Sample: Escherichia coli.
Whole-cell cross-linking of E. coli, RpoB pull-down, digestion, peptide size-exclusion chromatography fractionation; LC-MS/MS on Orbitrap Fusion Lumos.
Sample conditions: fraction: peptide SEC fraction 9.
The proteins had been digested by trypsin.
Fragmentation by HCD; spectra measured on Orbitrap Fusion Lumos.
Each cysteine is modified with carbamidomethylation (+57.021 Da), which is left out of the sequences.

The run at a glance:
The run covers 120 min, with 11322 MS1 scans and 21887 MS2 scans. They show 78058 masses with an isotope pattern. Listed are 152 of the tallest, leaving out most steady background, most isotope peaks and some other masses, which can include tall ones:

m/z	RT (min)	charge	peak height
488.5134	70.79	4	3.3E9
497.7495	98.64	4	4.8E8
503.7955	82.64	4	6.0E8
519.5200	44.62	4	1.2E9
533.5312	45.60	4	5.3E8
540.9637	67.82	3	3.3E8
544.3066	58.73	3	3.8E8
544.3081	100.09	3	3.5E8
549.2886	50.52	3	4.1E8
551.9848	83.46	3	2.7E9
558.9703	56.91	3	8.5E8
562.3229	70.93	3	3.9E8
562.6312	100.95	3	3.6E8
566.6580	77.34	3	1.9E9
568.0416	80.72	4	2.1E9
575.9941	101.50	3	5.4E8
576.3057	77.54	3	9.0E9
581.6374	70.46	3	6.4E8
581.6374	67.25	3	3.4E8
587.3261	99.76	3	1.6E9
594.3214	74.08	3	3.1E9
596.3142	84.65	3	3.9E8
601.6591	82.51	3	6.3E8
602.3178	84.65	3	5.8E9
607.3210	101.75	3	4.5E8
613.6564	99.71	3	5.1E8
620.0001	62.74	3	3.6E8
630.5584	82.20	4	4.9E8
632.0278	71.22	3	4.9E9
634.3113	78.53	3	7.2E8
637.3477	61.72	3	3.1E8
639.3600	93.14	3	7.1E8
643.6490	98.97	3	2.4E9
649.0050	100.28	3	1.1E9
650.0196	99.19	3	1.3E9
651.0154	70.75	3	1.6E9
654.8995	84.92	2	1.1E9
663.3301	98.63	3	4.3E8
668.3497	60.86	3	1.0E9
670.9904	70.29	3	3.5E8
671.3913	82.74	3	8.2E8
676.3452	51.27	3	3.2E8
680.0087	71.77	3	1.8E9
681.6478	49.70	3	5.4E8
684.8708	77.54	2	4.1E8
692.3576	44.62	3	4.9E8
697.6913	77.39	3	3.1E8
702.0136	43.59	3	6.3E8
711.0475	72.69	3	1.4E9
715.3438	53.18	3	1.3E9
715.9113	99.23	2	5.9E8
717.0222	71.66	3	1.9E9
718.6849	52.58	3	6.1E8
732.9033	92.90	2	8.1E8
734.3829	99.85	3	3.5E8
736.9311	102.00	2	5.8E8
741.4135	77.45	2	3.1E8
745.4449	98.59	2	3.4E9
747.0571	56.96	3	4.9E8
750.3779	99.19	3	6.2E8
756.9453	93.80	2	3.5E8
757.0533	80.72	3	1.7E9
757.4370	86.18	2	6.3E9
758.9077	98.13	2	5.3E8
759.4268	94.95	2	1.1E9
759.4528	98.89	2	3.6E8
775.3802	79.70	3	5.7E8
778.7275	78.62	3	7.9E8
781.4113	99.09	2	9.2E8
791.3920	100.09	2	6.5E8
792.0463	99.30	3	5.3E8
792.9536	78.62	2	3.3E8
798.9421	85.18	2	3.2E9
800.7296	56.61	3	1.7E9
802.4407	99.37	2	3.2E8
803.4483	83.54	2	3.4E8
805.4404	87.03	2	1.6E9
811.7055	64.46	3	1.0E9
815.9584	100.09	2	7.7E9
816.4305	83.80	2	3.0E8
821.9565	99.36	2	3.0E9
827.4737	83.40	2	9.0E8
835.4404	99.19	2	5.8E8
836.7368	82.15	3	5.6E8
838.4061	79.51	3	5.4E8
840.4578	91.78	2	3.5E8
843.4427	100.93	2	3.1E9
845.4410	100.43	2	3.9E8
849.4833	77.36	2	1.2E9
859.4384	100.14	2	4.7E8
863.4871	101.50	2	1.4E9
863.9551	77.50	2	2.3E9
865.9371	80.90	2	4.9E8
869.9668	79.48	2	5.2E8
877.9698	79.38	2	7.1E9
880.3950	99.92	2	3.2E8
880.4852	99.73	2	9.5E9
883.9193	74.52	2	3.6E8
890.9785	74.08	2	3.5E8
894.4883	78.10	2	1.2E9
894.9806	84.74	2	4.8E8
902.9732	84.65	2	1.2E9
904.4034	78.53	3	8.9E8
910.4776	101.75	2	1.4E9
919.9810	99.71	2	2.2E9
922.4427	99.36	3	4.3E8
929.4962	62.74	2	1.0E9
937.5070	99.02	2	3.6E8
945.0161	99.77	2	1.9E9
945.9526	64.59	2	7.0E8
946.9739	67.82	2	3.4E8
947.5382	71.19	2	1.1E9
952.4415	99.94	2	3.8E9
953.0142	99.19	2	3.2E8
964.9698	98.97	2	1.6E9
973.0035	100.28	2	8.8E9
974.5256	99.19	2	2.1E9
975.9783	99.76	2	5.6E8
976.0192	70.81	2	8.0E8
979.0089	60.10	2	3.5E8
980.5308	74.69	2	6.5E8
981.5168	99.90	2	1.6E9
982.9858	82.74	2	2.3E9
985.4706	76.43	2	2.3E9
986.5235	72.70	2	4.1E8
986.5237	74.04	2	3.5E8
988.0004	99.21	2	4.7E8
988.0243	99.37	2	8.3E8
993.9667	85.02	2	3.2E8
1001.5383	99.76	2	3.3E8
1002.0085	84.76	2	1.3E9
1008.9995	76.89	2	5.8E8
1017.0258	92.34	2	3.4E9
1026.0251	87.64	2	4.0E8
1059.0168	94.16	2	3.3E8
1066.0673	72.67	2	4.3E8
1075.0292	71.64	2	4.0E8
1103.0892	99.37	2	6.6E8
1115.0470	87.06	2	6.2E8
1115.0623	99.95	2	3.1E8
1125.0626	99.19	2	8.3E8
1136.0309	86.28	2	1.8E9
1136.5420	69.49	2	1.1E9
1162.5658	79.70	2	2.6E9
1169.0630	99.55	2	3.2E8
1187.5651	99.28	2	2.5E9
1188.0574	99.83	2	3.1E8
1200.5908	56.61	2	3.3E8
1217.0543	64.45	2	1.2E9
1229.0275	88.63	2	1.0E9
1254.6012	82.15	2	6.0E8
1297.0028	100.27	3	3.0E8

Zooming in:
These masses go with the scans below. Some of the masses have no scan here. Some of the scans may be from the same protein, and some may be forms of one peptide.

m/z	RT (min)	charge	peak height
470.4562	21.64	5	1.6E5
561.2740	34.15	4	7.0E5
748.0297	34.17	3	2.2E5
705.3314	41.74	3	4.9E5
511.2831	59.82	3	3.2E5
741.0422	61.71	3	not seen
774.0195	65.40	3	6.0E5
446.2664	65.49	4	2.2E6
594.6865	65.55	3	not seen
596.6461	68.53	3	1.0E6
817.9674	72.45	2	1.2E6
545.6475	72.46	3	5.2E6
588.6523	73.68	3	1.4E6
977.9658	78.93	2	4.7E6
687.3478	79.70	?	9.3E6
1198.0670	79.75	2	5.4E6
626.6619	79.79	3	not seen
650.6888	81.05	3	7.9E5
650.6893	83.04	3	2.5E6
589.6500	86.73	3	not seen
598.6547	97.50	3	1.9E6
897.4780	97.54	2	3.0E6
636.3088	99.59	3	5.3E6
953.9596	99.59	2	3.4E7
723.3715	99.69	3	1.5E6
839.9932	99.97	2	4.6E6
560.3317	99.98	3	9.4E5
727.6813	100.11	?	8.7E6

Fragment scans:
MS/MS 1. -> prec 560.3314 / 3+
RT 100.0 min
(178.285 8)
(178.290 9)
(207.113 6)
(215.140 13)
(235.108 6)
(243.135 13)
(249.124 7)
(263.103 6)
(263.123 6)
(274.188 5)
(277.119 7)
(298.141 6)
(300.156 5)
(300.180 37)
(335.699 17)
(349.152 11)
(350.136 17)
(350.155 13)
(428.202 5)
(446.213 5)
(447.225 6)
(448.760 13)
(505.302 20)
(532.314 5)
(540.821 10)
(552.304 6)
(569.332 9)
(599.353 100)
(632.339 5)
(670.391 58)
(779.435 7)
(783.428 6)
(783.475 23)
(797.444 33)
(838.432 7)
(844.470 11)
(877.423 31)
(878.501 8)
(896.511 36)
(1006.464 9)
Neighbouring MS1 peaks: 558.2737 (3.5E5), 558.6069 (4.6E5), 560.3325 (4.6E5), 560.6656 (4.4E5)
Peaks accounted for:
274.188	y2
300.180	y5^2
335.699	y6^2
552.304	b5-NH3
569.332	b5
599.353	y5
670.391	y6
779.435	b7-H2O
783.475	y7
797.444	b7
878.501	b8-H2O
896.511	b8
Best hit: QILDVLDVIAPVEVR
Posterior probability: 0.90
Source protein: Uncharacterized protein YecJ (yecJ, P0AD10)

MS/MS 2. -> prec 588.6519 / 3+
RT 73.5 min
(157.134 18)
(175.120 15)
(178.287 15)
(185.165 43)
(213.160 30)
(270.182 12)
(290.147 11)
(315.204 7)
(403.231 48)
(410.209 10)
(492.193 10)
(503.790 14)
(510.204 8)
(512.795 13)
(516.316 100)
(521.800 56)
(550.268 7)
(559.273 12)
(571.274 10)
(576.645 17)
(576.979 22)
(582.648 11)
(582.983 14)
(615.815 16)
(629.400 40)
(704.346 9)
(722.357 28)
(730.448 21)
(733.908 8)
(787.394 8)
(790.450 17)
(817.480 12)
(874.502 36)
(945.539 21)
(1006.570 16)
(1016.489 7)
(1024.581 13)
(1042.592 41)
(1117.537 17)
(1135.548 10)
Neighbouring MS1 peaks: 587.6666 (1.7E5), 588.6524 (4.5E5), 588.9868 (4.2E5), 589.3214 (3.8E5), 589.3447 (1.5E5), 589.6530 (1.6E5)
Peaks accounted for:
175.120	y1
185.165	a2
213.160	b2
270.182	b3
290.147	y2
315.204	y5^2
403.231	y3
512.795	y10-H2O^2
516.316	y4
521.800	y10^2
582.648	precursor-H2O^3
582.983	precursor-H2O^3 isotope
629.400	y5
704.346	b7-H2O
722.357	b7
730.448	y6
817.480	y7
874.502	y8
945.539	y9
1016.489	b11-H2O
1024.581	y10-H2O
1042.592	y10
1117.537	b12-H2O
1135.548	b12
Best hit: IVGMYSAPAGSTILIDR
Posterior probability: 0.99
Source protein: Inducible lysine decarboxylase (cadA, P0A9H4)

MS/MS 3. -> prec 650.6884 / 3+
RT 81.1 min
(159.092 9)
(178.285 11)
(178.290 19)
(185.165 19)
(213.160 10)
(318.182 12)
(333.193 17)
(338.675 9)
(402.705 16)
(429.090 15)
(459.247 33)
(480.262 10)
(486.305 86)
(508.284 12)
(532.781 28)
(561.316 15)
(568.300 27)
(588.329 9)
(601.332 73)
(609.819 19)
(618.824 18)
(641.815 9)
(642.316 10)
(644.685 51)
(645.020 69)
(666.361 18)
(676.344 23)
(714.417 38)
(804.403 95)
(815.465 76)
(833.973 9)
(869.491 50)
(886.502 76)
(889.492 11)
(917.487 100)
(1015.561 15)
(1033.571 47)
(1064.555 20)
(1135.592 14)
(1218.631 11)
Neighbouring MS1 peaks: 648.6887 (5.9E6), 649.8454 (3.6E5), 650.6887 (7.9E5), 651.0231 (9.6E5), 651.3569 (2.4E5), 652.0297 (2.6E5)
Peaks accounted for:
338.675	b6^2
402.705	b7^2
459.247	b8^2
486.305	y4
508.284	y9-H2O^2
532.781	b9^2
561.316	b5
568.300	b10^2
601.332	y5
609.819	b11-H2O^2
618.824	b11^2
644.685	precursor-H2O^3
645.020	precursor-H2O^3 isotope
666.361	b12-H2O^2
676.344	b6
714.417	y6
804.403	b7
815.465	y7
886.502	y8
889.492	a8
917.487	b8
1015.561	y9-H2O
1033.571	y9
1064.555	b9
1135.592	b10
1218.631	b11-H2O
Best hit: RVYAADQLFATLDPTLR
Posterior probability: 0.99
Source protein: GTPase HflX (hflX, P25519)

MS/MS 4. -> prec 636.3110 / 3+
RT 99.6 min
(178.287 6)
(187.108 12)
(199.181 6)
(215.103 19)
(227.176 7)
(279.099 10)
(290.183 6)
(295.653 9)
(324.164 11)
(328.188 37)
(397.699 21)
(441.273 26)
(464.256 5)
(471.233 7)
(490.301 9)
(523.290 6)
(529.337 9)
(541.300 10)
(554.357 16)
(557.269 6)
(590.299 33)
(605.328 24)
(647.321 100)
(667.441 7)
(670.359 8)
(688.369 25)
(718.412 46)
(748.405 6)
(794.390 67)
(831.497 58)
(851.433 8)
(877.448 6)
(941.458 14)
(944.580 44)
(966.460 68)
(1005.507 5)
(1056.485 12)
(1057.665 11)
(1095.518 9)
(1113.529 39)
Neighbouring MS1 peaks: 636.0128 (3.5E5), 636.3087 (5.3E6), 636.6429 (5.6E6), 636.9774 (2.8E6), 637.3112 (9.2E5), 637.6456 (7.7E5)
Peaks accounted for:
279.099	YD internal
295.653	y5^2
324.164	y6^2
397.699	y7^2
471.233	y8^2
523.290	b6-H2O
541.300	b6
590.299	y5
647.321	y6
670.359	b7-H2O
688.369	b7
794.390	y7
851.433	b8
941.458	y8
966.460	b9
1056.485	y9
1095.518	b10-H2O
1113.529	b10
Best hit: SPVGSLFYDFFGPNTMK
Posterior probability: 0.90
Source protein: Inducible lysine decarboxylase (cadA, P0A9H4)
Looks chimeric with: GLQFLDLIQEGNIGLM[+15.9949]K (3+), giving y4 464.256, y7 748.405, y8 877.448, y9 1005.507

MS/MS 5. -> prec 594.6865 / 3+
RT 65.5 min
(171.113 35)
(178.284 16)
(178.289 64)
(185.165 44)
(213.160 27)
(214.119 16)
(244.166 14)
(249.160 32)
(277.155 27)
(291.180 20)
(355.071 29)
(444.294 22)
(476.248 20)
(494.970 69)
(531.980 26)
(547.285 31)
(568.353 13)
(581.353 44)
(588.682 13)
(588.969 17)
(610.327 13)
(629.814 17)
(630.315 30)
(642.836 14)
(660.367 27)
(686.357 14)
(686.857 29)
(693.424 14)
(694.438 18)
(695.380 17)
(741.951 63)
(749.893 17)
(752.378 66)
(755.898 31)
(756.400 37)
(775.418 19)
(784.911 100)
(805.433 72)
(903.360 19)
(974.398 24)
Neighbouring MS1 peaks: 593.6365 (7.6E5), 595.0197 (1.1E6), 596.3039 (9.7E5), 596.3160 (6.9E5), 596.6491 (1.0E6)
Peaks accounted for:
171.113	b2
291.180	y5^2
444.294	y4
494.970	y14^3
568.353	y11^2
581.353	y5
588.682	precursor-H2O^3
693.424	y13^2
694.438	y6
741.951	y14^2
Best hit: GIEPHLVGATILHAVVR
Posterior probability: 0.90
Source protein: Formamidopyrimidine-DNA glycosylase (mutM, P05523)

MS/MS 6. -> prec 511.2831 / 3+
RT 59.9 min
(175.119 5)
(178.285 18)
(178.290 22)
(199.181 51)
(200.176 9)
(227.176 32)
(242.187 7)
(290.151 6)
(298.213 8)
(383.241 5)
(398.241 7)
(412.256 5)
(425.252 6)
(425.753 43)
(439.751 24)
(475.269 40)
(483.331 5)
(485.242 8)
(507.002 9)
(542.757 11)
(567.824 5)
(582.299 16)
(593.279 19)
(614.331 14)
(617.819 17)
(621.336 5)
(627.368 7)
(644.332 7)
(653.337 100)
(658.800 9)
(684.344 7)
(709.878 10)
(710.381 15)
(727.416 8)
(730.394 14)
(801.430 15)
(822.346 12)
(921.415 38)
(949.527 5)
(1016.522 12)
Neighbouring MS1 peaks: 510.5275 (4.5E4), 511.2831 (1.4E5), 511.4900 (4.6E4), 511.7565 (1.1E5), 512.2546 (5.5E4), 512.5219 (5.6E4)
Peaks accounted for:
199.181	a2
227.176	b2
290.151	AAF internal
298.213	b3
383.241	y3
582.299	y10^2
617.819	y11^2
621.336	y12-CH4SO^2
644.332	y12-H2O^2
653.337	y12^2
709.878	y13^2
710.381	y13^2 isotope
730.394	y6
801.430	y7
1016.522	y9
Best hit: LLAAFSQASM[+15.9949]IHVK
Posterior probability: 0.99
Source protein: Inducible lysine decarboxylase (cadA, P0A9H4)

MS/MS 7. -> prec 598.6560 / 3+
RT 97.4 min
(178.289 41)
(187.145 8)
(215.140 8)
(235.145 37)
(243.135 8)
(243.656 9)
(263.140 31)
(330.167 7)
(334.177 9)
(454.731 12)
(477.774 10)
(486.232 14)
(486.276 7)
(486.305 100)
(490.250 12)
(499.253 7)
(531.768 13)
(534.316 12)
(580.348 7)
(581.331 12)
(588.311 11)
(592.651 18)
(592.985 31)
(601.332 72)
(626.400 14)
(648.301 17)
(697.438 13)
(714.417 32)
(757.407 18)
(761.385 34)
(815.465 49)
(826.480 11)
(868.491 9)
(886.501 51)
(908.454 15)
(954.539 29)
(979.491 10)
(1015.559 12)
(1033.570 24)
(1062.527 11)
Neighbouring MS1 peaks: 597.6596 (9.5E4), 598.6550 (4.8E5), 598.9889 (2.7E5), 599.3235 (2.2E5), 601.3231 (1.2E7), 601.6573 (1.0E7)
Compared with scan 3, this peptide measures about 156.10 Da lighter. Shared peaks include that scan's y4, y5, y6, y7, y8 and y9. Moved by the same mass: scan 3's b7 to 648.301 (b6 here), b8 to 761.385 (b7 here), b9 to 908.454 (b8 here), b10 to 979.491 (b9 here).
Peaks accounted for:
187.145	TL-CO internal
215.140	TL internal
235.145	a2
243.656	y4^2
263.140	b2
330.167	TLD internal
334.177	b3
486.305	y4
592.651	precursor-H2O^3
592.985	precursor-H2O^3 isotope
601.332	y5
648.301	b6
714.417	y6
757.407	y14-H2O^2
761.385	b7
815.465	y7
868.491	y8-H2O
886.501	y8
908.454	b8
979.491	b9
1015.559	y9-H2O
1033.570	y9
1062.527	b10-H2O
Best hit: VYAADQLFATLDPTLR
Posterior probability: 0.99
Source protein: GTPase HflX (hflX, P25519)

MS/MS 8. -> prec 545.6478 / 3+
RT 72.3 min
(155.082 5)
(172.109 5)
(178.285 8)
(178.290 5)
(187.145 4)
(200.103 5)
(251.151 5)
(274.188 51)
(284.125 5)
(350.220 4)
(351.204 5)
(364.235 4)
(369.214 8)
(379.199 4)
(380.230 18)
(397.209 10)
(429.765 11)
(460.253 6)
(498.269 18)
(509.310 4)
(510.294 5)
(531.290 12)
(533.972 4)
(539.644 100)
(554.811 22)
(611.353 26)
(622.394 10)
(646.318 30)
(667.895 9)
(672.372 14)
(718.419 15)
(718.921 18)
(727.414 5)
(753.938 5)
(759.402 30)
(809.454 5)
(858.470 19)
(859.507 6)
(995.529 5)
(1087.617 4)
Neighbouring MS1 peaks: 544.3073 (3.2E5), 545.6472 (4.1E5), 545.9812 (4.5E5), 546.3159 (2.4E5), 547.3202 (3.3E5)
Peaks accounted for:
172.109	a2
200.103	b2
251.151	LH internal
274.188	y2
284.125	b3-NH3
350.220	LHV internal
364.235	LLH internal
380.230	b7-H2O^2
397.209	b4-NH3
429.765	b8-H2O^2
460.253	y4
498.269	y9^2
509.310	b5-H2O
510.294	b5-NH3
531.290	y5
539.644	precursor-H2O^3
554.811	y10^2
611.353	y11^2
622.394	b6-H2O
646.318	y6
667.895	y12^2
672.372	b13-H2O^2
718.419	y13^2
718.921	y13^2 isotope
753.938	y14^2
759.402	y7
858.470	y8
859.507	b8-NH3
995.529	y9
1087.617	b10-NH3
Best hit: QATLLLHVIDAADVR
Posterior probability: 0.99
Source protein: GTPase HflX (hflX, P25519)

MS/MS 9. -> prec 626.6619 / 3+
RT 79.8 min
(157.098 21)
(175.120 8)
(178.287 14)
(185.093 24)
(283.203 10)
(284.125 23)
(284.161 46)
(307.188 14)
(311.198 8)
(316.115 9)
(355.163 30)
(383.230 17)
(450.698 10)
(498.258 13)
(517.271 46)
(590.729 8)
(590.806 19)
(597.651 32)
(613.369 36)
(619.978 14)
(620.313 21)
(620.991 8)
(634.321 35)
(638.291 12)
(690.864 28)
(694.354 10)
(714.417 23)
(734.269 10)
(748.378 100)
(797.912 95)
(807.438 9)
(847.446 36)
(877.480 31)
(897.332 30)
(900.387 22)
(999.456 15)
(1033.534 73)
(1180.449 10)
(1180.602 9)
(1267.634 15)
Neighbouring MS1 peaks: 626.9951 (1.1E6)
Peaks accounted for:
157.098	a2
175.120	y1
185.093	b2
284.161	b3
383.230	b4
498.258	b5
517.271	y8^2
590.806	y9^2
597.651	y15^3
620.991	precursor-NH3^3
634.321	y10^2
690.864	y11^2
694.354	y5
748.378	y12^2
797.912	y13^2
807.438	y6
847.446	y14^2
1033.534	y8
1180.602	y9
1267.634	y10
Best hit: SPVVDISFPEIEKFDR
Posterior probability: 0.99
Source protein: tRNA-2-methylthio-N(6)-dimethylallyladenosine synthase (miaB, P0AEI3)

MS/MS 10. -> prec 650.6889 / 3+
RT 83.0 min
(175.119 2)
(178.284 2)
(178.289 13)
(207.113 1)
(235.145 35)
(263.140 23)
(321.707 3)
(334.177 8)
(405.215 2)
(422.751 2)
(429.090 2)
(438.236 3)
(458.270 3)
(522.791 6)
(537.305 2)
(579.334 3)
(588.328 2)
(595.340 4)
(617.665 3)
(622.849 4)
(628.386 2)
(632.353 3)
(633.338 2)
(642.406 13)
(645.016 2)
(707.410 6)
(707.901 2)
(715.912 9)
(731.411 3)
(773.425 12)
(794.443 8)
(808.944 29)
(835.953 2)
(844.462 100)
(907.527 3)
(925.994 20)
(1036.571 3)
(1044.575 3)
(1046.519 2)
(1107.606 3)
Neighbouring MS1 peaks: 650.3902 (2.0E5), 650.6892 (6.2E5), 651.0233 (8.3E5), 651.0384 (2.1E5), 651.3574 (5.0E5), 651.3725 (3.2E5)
Against scan 7, this peptide measures about 156.10 Da heavier. Recurring here: scan 7's b2 and b3. Shifted by that mass, divided by the ion's charge: that scan's y4 to 642.406 (y5 here), y4^2 to 321.707 (y5^2 here).
Peaks accounted for:
175.119	y1
235.145	a2
263.140	b2
321.707	y5^2
334.177	b3
405.215	b4
595.340	y10^2
617.665	y16^3
642.406	y5
645.016	precursor-NH3^3
715.912	y12^2
773.425	y13^2
808.944	y14^2
835.953	y15-NH3^2
844.462	y15^2
925.994	y16^2
Best hit: VYAADQLFATLDPTLRR
Posterior probability: 0.99
Source protein: GTPase HflX (hflX, P25519)

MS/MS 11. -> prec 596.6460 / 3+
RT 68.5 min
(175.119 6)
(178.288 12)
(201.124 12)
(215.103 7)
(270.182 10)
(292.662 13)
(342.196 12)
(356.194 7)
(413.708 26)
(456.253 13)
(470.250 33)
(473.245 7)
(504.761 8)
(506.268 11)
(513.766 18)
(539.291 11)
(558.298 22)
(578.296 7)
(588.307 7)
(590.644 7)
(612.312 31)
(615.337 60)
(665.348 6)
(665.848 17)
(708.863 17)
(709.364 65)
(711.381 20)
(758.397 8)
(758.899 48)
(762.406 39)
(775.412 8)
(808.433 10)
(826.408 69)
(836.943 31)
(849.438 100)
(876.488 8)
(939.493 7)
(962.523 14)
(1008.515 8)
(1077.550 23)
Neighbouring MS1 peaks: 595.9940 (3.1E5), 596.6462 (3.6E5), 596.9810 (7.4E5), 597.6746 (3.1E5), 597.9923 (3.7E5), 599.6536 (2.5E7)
Peaks accounted for:
201.124	IS internal
215.103	VD internal
356.194	b7^2
413.708	b8^2
470.250	b9^2
504.761	b10-H2O^2
513.766	b10^2
578.296	b11-H2O^2
590.644	precursor-H2O^3
612.312	b6
615.337	y5
711.381	b7
762.406	y6
808.433	y14^2
826.408	b8
849.438	y7
939.493	b9
962.523	y8
1008.515	b10-H2O
1077.550	y9
Best hit: GDRSPVVDISFPEIEK
Posterior probability: 0.90
Source protein: tRNA-2-methylthio-N(6)-dimethylallyladenosine synthase (miaB, P0AEI3)

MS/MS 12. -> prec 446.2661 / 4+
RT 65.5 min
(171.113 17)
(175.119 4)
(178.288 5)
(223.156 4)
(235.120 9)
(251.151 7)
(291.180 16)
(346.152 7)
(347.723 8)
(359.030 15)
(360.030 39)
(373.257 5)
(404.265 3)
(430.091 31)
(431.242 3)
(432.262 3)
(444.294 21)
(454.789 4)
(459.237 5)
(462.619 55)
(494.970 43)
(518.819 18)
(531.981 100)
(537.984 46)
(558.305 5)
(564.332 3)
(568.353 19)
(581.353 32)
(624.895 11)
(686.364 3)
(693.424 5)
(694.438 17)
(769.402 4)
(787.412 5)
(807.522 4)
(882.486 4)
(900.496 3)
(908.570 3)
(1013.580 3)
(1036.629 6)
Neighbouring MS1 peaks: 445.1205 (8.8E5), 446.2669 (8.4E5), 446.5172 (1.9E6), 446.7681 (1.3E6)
Same neutral mass as scan 5, in a different charge state and at about the same time. Recurring here: scan 5's b2, y4, y5, y5^2, y6, y11^2, y13^2 and y14^3.
Peaks accounted for:
171.113	b2
175.119	y1
223.156	HL-CO internal
235.120	PH internal
251.151	HL internal
291.180	y5^2
347.723	y6^2
373.257	y3
404.265	y7^2
444.294	y4
454.789	y8^2
462.619	y13^3
494.970	y14^3
518.819	y10^2
537.984	y15^3
564.332	y5-NH3
568.353	y11^2
581.353	y5
624.895	y12^2
693.424	y13^2
694.438	y6
807.522	y7
908.570	y8
1036.629	y10
Best hit: GIEPHLVGATILHAVVR
Posterior probability: 0.99
Source protein: Formamidopyrimidine-DNA glycosylase (mutM, P05523)

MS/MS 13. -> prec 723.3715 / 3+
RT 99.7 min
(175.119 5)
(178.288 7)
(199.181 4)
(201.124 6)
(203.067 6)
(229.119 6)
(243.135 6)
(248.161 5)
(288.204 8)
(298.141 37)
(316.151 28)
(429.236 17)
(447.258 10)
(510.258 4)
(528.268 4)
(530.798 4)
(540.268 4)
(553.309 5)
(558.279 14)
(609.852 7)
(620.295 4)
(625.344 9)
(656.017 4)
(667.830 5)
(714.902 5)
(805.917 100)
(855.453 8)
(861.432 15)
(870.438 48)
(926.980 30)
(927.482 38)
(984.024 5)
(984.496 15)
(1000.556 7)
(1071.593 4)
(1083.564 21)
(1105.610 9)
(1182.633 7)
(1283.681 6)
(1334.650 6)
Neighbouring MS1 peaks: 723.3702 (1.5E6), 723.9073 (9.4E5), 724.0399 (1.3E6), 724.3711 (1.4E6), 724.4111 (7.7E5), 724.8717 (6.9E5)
Peaks accounted for:
175.119	y1
201.124	SL internal
203.067	b2
229.119	VE internal
243.135	LE internal
298.141	b3-H2O
316.151	b3
429.236	b4
528.268	PTETV internal
540.268	b5-H2O
558.279	b5
625.344	y5
656.017	y17^3
805.917	y14^2
855.453	y7
861.432	y15-H2O^2
870.438	y15^2
926.980	y16^2
927.482	y16^2 isotope
984.496	y8
1083.564	y9
1182.633	y10
1283.681	y11
Best hit: DSLLEPTETVVEMVAELHR
Posterior probability: 0.99
Source protein: Nucleoid-associated protein YejK (yejK, Q8XE68)

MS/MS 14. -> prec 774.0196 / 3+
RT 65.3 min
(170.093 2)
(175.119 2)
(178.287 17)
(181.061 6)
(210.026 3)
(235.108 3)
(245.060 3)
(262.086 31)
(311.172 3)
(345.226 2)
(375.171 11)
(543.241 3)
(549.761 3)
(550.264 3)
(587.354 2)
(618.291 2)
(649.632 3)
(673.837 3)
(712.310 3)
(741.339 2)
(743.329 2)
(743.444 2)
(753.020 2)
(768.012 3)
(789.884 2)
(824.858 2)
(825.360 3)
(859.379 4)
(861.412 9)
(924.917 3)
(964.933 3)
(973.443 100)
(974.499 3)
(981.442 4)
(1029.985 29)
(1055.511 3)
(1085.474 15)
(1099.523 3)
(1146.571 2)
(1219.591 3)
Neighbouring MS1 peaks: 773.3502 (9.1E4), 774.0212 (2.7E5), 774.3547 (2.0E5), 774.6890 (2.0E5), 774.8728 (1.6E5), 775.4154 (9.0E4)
Peaks accounted for:
175.119	y1
245.060	b2-NH3
262.086	b2
311.172	b3-CH4SO
375.171	b3
543.241	y8^2
618.291	b10^2
712.310	y5
743.329	y11^2
768.012	precursor-H2O^3
824.858	y12^2
825.360	y12^2 isotope
859.379	y6
924.917	y14^2
964.933	y15-NH3^2
973.443	y15^2
1029.985	y16^2
1085.474	y8
Best hit: NM[+15.9949]LPSLYREDPEFYENMR
Posterior probability: 0.99
Source protein: Inducible lysine decarboxylase (cadA, P0A9H4)

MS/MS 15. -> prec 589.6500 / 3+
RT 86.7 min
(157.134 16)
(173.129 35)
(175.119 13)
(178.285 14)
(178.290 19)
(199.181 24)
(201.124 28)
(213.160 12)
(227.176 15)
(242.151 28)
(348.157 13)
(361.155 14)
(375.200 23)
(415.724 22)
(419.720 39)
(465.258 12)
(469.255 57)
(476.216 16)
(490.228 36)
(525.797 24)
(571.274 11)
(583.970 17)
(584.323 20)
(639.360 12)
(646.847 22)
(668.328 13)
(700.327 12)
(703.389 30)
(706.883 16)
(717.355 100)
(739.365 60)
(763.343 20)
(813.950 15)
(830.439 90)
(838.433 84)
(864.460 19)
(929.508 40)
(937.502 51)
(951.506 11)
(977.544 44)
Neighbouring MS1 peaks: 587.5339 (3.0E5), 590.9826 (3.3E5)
Peaks accounted for: none made
Best hit: no confident match

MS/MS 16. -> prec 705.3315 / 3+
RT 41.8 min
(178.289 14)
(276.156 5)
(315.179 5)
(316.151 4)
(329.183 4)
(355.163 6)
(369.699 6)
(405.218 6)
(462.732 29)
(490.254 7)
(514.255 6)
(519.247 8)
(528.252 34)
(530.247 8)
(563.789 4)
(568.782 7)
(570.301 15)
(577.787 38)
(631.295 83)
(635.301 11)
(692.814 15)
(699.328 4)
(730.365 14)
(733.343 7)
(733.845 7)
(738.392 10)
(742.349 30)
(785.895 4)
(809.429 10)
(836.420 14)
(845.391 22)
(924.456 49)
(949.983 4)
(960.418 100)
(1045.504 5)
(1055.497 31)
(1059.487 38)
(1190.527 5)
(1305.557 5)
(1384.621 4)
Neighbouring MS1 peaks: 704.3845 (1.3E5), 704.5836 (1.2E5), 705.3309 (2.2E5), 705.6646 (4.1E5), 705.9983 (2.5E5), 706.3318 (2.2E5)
Peaks accounted for:
276.156	y2
315.179	b3
316.151	y5^2
355.163	PAAD internal
369.699	b8^2
405.218	b9^2
462.732	b10^2
519.247	b11-H2O^2
528.252	b11^2
530.247	y9^2
568.782	b12-H2O^2
570.301	b6
577.787	b12^2
631.295	y5
635.301	b13^2
692.814	b14^2
699.328	precursor-H2O^3
730.365	y6
733.343	b15-H2O^2
733.845	b15-H2O^2 isotope
738.392	b8
742.349	b15^2
809.429	b9
845.391	y7
924.456	b10
960.418	y8
1055.497	b11
1059.487	y9
1190.527	y10
1305.557	y11
1384.621	b14
Best hit: SARPGTPAADMVDDVPEEEK
Posterior probability: 0.99
Source protein: tRNA-2-methylthio-N(6)-dimethylallyladenosine synthase (miaB, P0AEI3)

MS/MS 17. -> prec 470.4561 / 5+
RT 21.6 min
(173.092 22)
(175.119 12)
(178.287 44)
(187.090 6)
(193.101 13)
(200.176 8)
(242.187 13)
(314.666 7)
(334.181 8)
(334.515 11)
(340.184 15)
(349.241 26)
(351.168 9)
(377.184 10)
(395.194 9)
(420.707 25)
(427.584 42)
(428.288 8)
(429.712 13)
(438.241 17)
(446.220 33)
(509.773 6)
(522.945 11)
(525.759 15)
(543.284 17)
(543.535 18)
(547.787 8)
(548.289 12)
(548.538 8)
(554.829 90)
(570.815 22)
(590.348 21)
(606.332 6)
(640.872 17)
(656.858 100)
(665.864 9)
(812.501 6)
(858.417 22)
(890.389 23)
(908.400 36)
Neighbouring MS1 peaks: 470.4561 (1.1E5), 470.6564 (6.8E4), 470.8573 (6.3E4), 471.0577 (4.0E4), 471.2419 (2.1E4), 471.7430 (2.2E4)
Peaks accounted for: none made
Best hit: no peptide assigned

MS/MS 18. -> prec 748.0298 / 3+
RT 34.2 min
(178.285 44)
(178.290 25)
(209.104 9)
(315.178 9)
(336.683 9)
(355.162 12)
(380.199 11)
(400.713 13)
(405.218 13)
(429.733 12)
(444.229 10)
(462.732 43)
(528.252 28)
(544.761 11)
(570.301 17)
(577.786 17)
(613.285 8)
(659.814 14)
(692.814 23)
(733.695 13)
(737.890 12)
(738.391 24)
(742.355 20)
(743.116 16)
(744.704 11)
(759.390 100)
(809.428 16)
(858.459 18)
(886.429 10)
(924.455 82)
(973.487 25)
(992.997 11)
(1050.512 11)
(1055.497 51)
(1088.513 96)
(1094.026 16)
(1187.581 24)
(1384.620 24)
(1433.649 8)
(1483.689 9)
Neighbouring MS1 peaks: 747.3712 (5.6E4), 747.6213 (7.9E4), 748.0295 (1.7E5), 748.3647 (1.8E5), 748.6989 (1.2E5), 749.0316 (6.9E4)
Compared with scan 16, the neutral mass is about 128.09 Da heavier. Shared peaks include scan 16's b10, b10^2, b11, b11^2, b12^2, b14, b14^2 and b15^2. Shifted by that mass, divided by the ion's charge: that scan's y5 to 759.390 (y6 here), y5^2 to 380.199 (y6^2 here), y6 to 858.459 (y7 here), y7 to 973.487 (y8 here), y8 to 1088.513 (y9 here).
Peaks accounted for:
315.178	b3
355.162	PAAD internal
380.199	y6^2
405.218	b9^2
429.733	y7^2
462.732	b10^2
528.252	b11^2
544.761	y9^2
570.301	b6
577.786	b12^2
613.285	PEEEK internal
659.814	y11^2
692.814	b14^2
738.391	b8
742.355	b15^2
759.390	y6
809.428	b9
858.459	y7
924.455	b10
973.487	y8
1055.497	b11
1088.513	y9
1187.581	y10
1384.620	b14
1433.649	y12
1483.689	b15
Best hit: SARPGTPAADMVDDVPEEEKK
Posterior probability: 0.99
Source protein: tRNA-2-methylthio-N(6)-dimethylallyladenosine synthase (miaB, P0AEI3)

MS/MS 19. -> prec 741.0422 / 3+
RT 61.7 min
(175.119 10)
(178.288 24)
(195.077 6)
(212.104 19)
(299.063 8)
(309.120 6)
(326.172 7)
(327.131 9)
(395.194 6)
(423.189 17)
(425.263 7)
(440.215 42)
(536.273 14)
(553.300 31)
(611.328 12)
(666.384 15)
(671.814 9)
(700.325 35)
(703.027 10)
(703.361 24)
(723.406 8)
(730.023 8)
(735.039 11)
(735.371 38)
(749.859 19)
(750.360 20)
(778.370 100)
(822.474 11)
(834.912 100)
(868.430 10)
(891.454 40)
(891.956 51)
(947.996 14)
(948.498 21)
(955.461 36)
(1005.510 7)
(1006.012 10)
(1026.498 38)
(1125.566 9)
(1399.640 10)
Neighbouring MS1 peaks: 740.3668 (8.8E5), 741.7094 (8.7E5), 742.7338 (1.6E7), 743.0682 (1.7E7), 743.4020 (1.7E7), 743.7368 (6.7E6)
Peaks accounted for:
175.119	y1
195.077	b2-NH3
212.104	b2
309.120	b3-H2O
326.172	PDL internal
327.131	b3
423.189	b4-NH3
425.263	y3
440.215	b4
536.273	b5-NH3
553.300	b5
611.328	y5
666.384	b6
671.814	y12^2
700.325	y13^2
703.027	y20^3
703.361	y20^3 isotope
723.406	b7
735.039	precursor-H2O^3
735.371	precursor-NH3^3
749.859	y14^2
750.360	y14^2 isotope
778.370	y15^2
822.474	b8
834.912	y16^2
868.430	y7
891.454	y17^2
891.956	y17^2 isotope
947.996	y18^2
948.498	y18^2 isotope
955.461	y8
1005.510	y19^2
1006.012	y19^2 isotope
1026.498	y9
1125.566	y10
1399.640	y13
Best hit: NPDLIIGVGGCVASQEGEHIR
Posterior probability: 0.99
Source protein: tRNA-2-methylthio-N(6)-dimethylallyladenosine synthase (miaB, P0AEI3)

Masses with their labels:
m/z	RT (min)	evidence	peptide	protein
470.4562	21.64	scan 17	unknown	-
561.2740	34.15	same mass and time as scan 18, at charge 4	SARPGTPAADMVDDVPEEEKK	miaB
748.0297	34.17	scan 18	SARPGTPAADMVDDVPEEEKK	miaB
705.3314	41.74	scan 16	SARPGTPAADMVDDVPEEEK	miaB
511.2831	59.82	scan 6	LLAAFSQASM[+15.9949]IHVK	cadA
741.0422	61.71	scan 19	NPDLIIGVGGCVASQEGEHIR	miaB
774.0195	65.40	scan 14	NM[+15.9949]LPSLYREDPEFYENMR	cadA
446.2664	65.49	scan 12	GIEPHLVGATILHAVVR	mutM
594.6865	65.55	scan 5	GIEPHLVGATILHAVVR	mutM
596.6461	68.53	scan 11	GDRSPVVDISFPEIEK	miaB
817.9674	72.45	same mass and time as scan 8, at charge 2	QATLLLHVIDAADVR	hflX
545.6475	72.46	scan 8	QATLLLHVIDAADVR	hflX
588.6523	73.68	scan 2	IVGMYSAPAGSTILIDR	cadA
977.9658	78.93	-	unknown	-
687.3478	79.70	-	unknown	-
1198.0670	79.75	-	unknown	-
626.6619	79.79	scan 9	SPVVDISFPEIEKFDR	miaB
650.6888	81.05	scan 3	RVYAADQLFATLDPTLR	hflX
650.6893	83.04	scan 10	VYAADQLFATLDPTLRR	hflX
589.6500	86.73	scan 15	unknown	-
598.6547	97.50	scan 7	VYAADQLFATLDPTLR	hflX
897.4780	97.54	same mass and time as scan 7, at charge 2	VYAADQLFATLDPTLR	hflX
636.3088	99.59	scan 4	SPVGSLFYDFFGPNTMK	cadA
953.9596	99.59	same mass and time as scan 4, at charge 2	SPVGSLFYDFFGPNTMK	cadA
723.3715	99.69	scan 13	DSLLEPTETVVEMVAELHR	yejK
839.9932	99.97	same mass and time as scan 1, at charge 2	QILDVLDVIAPVEVR	yecJ
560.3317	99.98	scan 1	QILDVLDVIAPVEVR	yecJ
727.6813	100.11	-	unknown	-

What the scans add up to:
- Scans 2, 4, 6 and 14: 4 peptides of Inducible lysine decarboxylase (cadA, P0A9H4). These scans cover residues 161-177, 226-242, 368-381 and 568-585 of its 715 residues.
- Scans 3, 7, 8 and 10: 4 peptides of GTPase HflX (hflX, P25519). These scans cover residues 221-238 and 276-290 of its 426 residues.
- Scans 9, 11, 16, 18 and 19: 5 peptides of tRNA-2-methylthio-N(6)-dimethylallyladenosine synthase (miaB, P0AEI3). These scans cover residues 73-93, 120-138 and 339-359 of its 474 residues.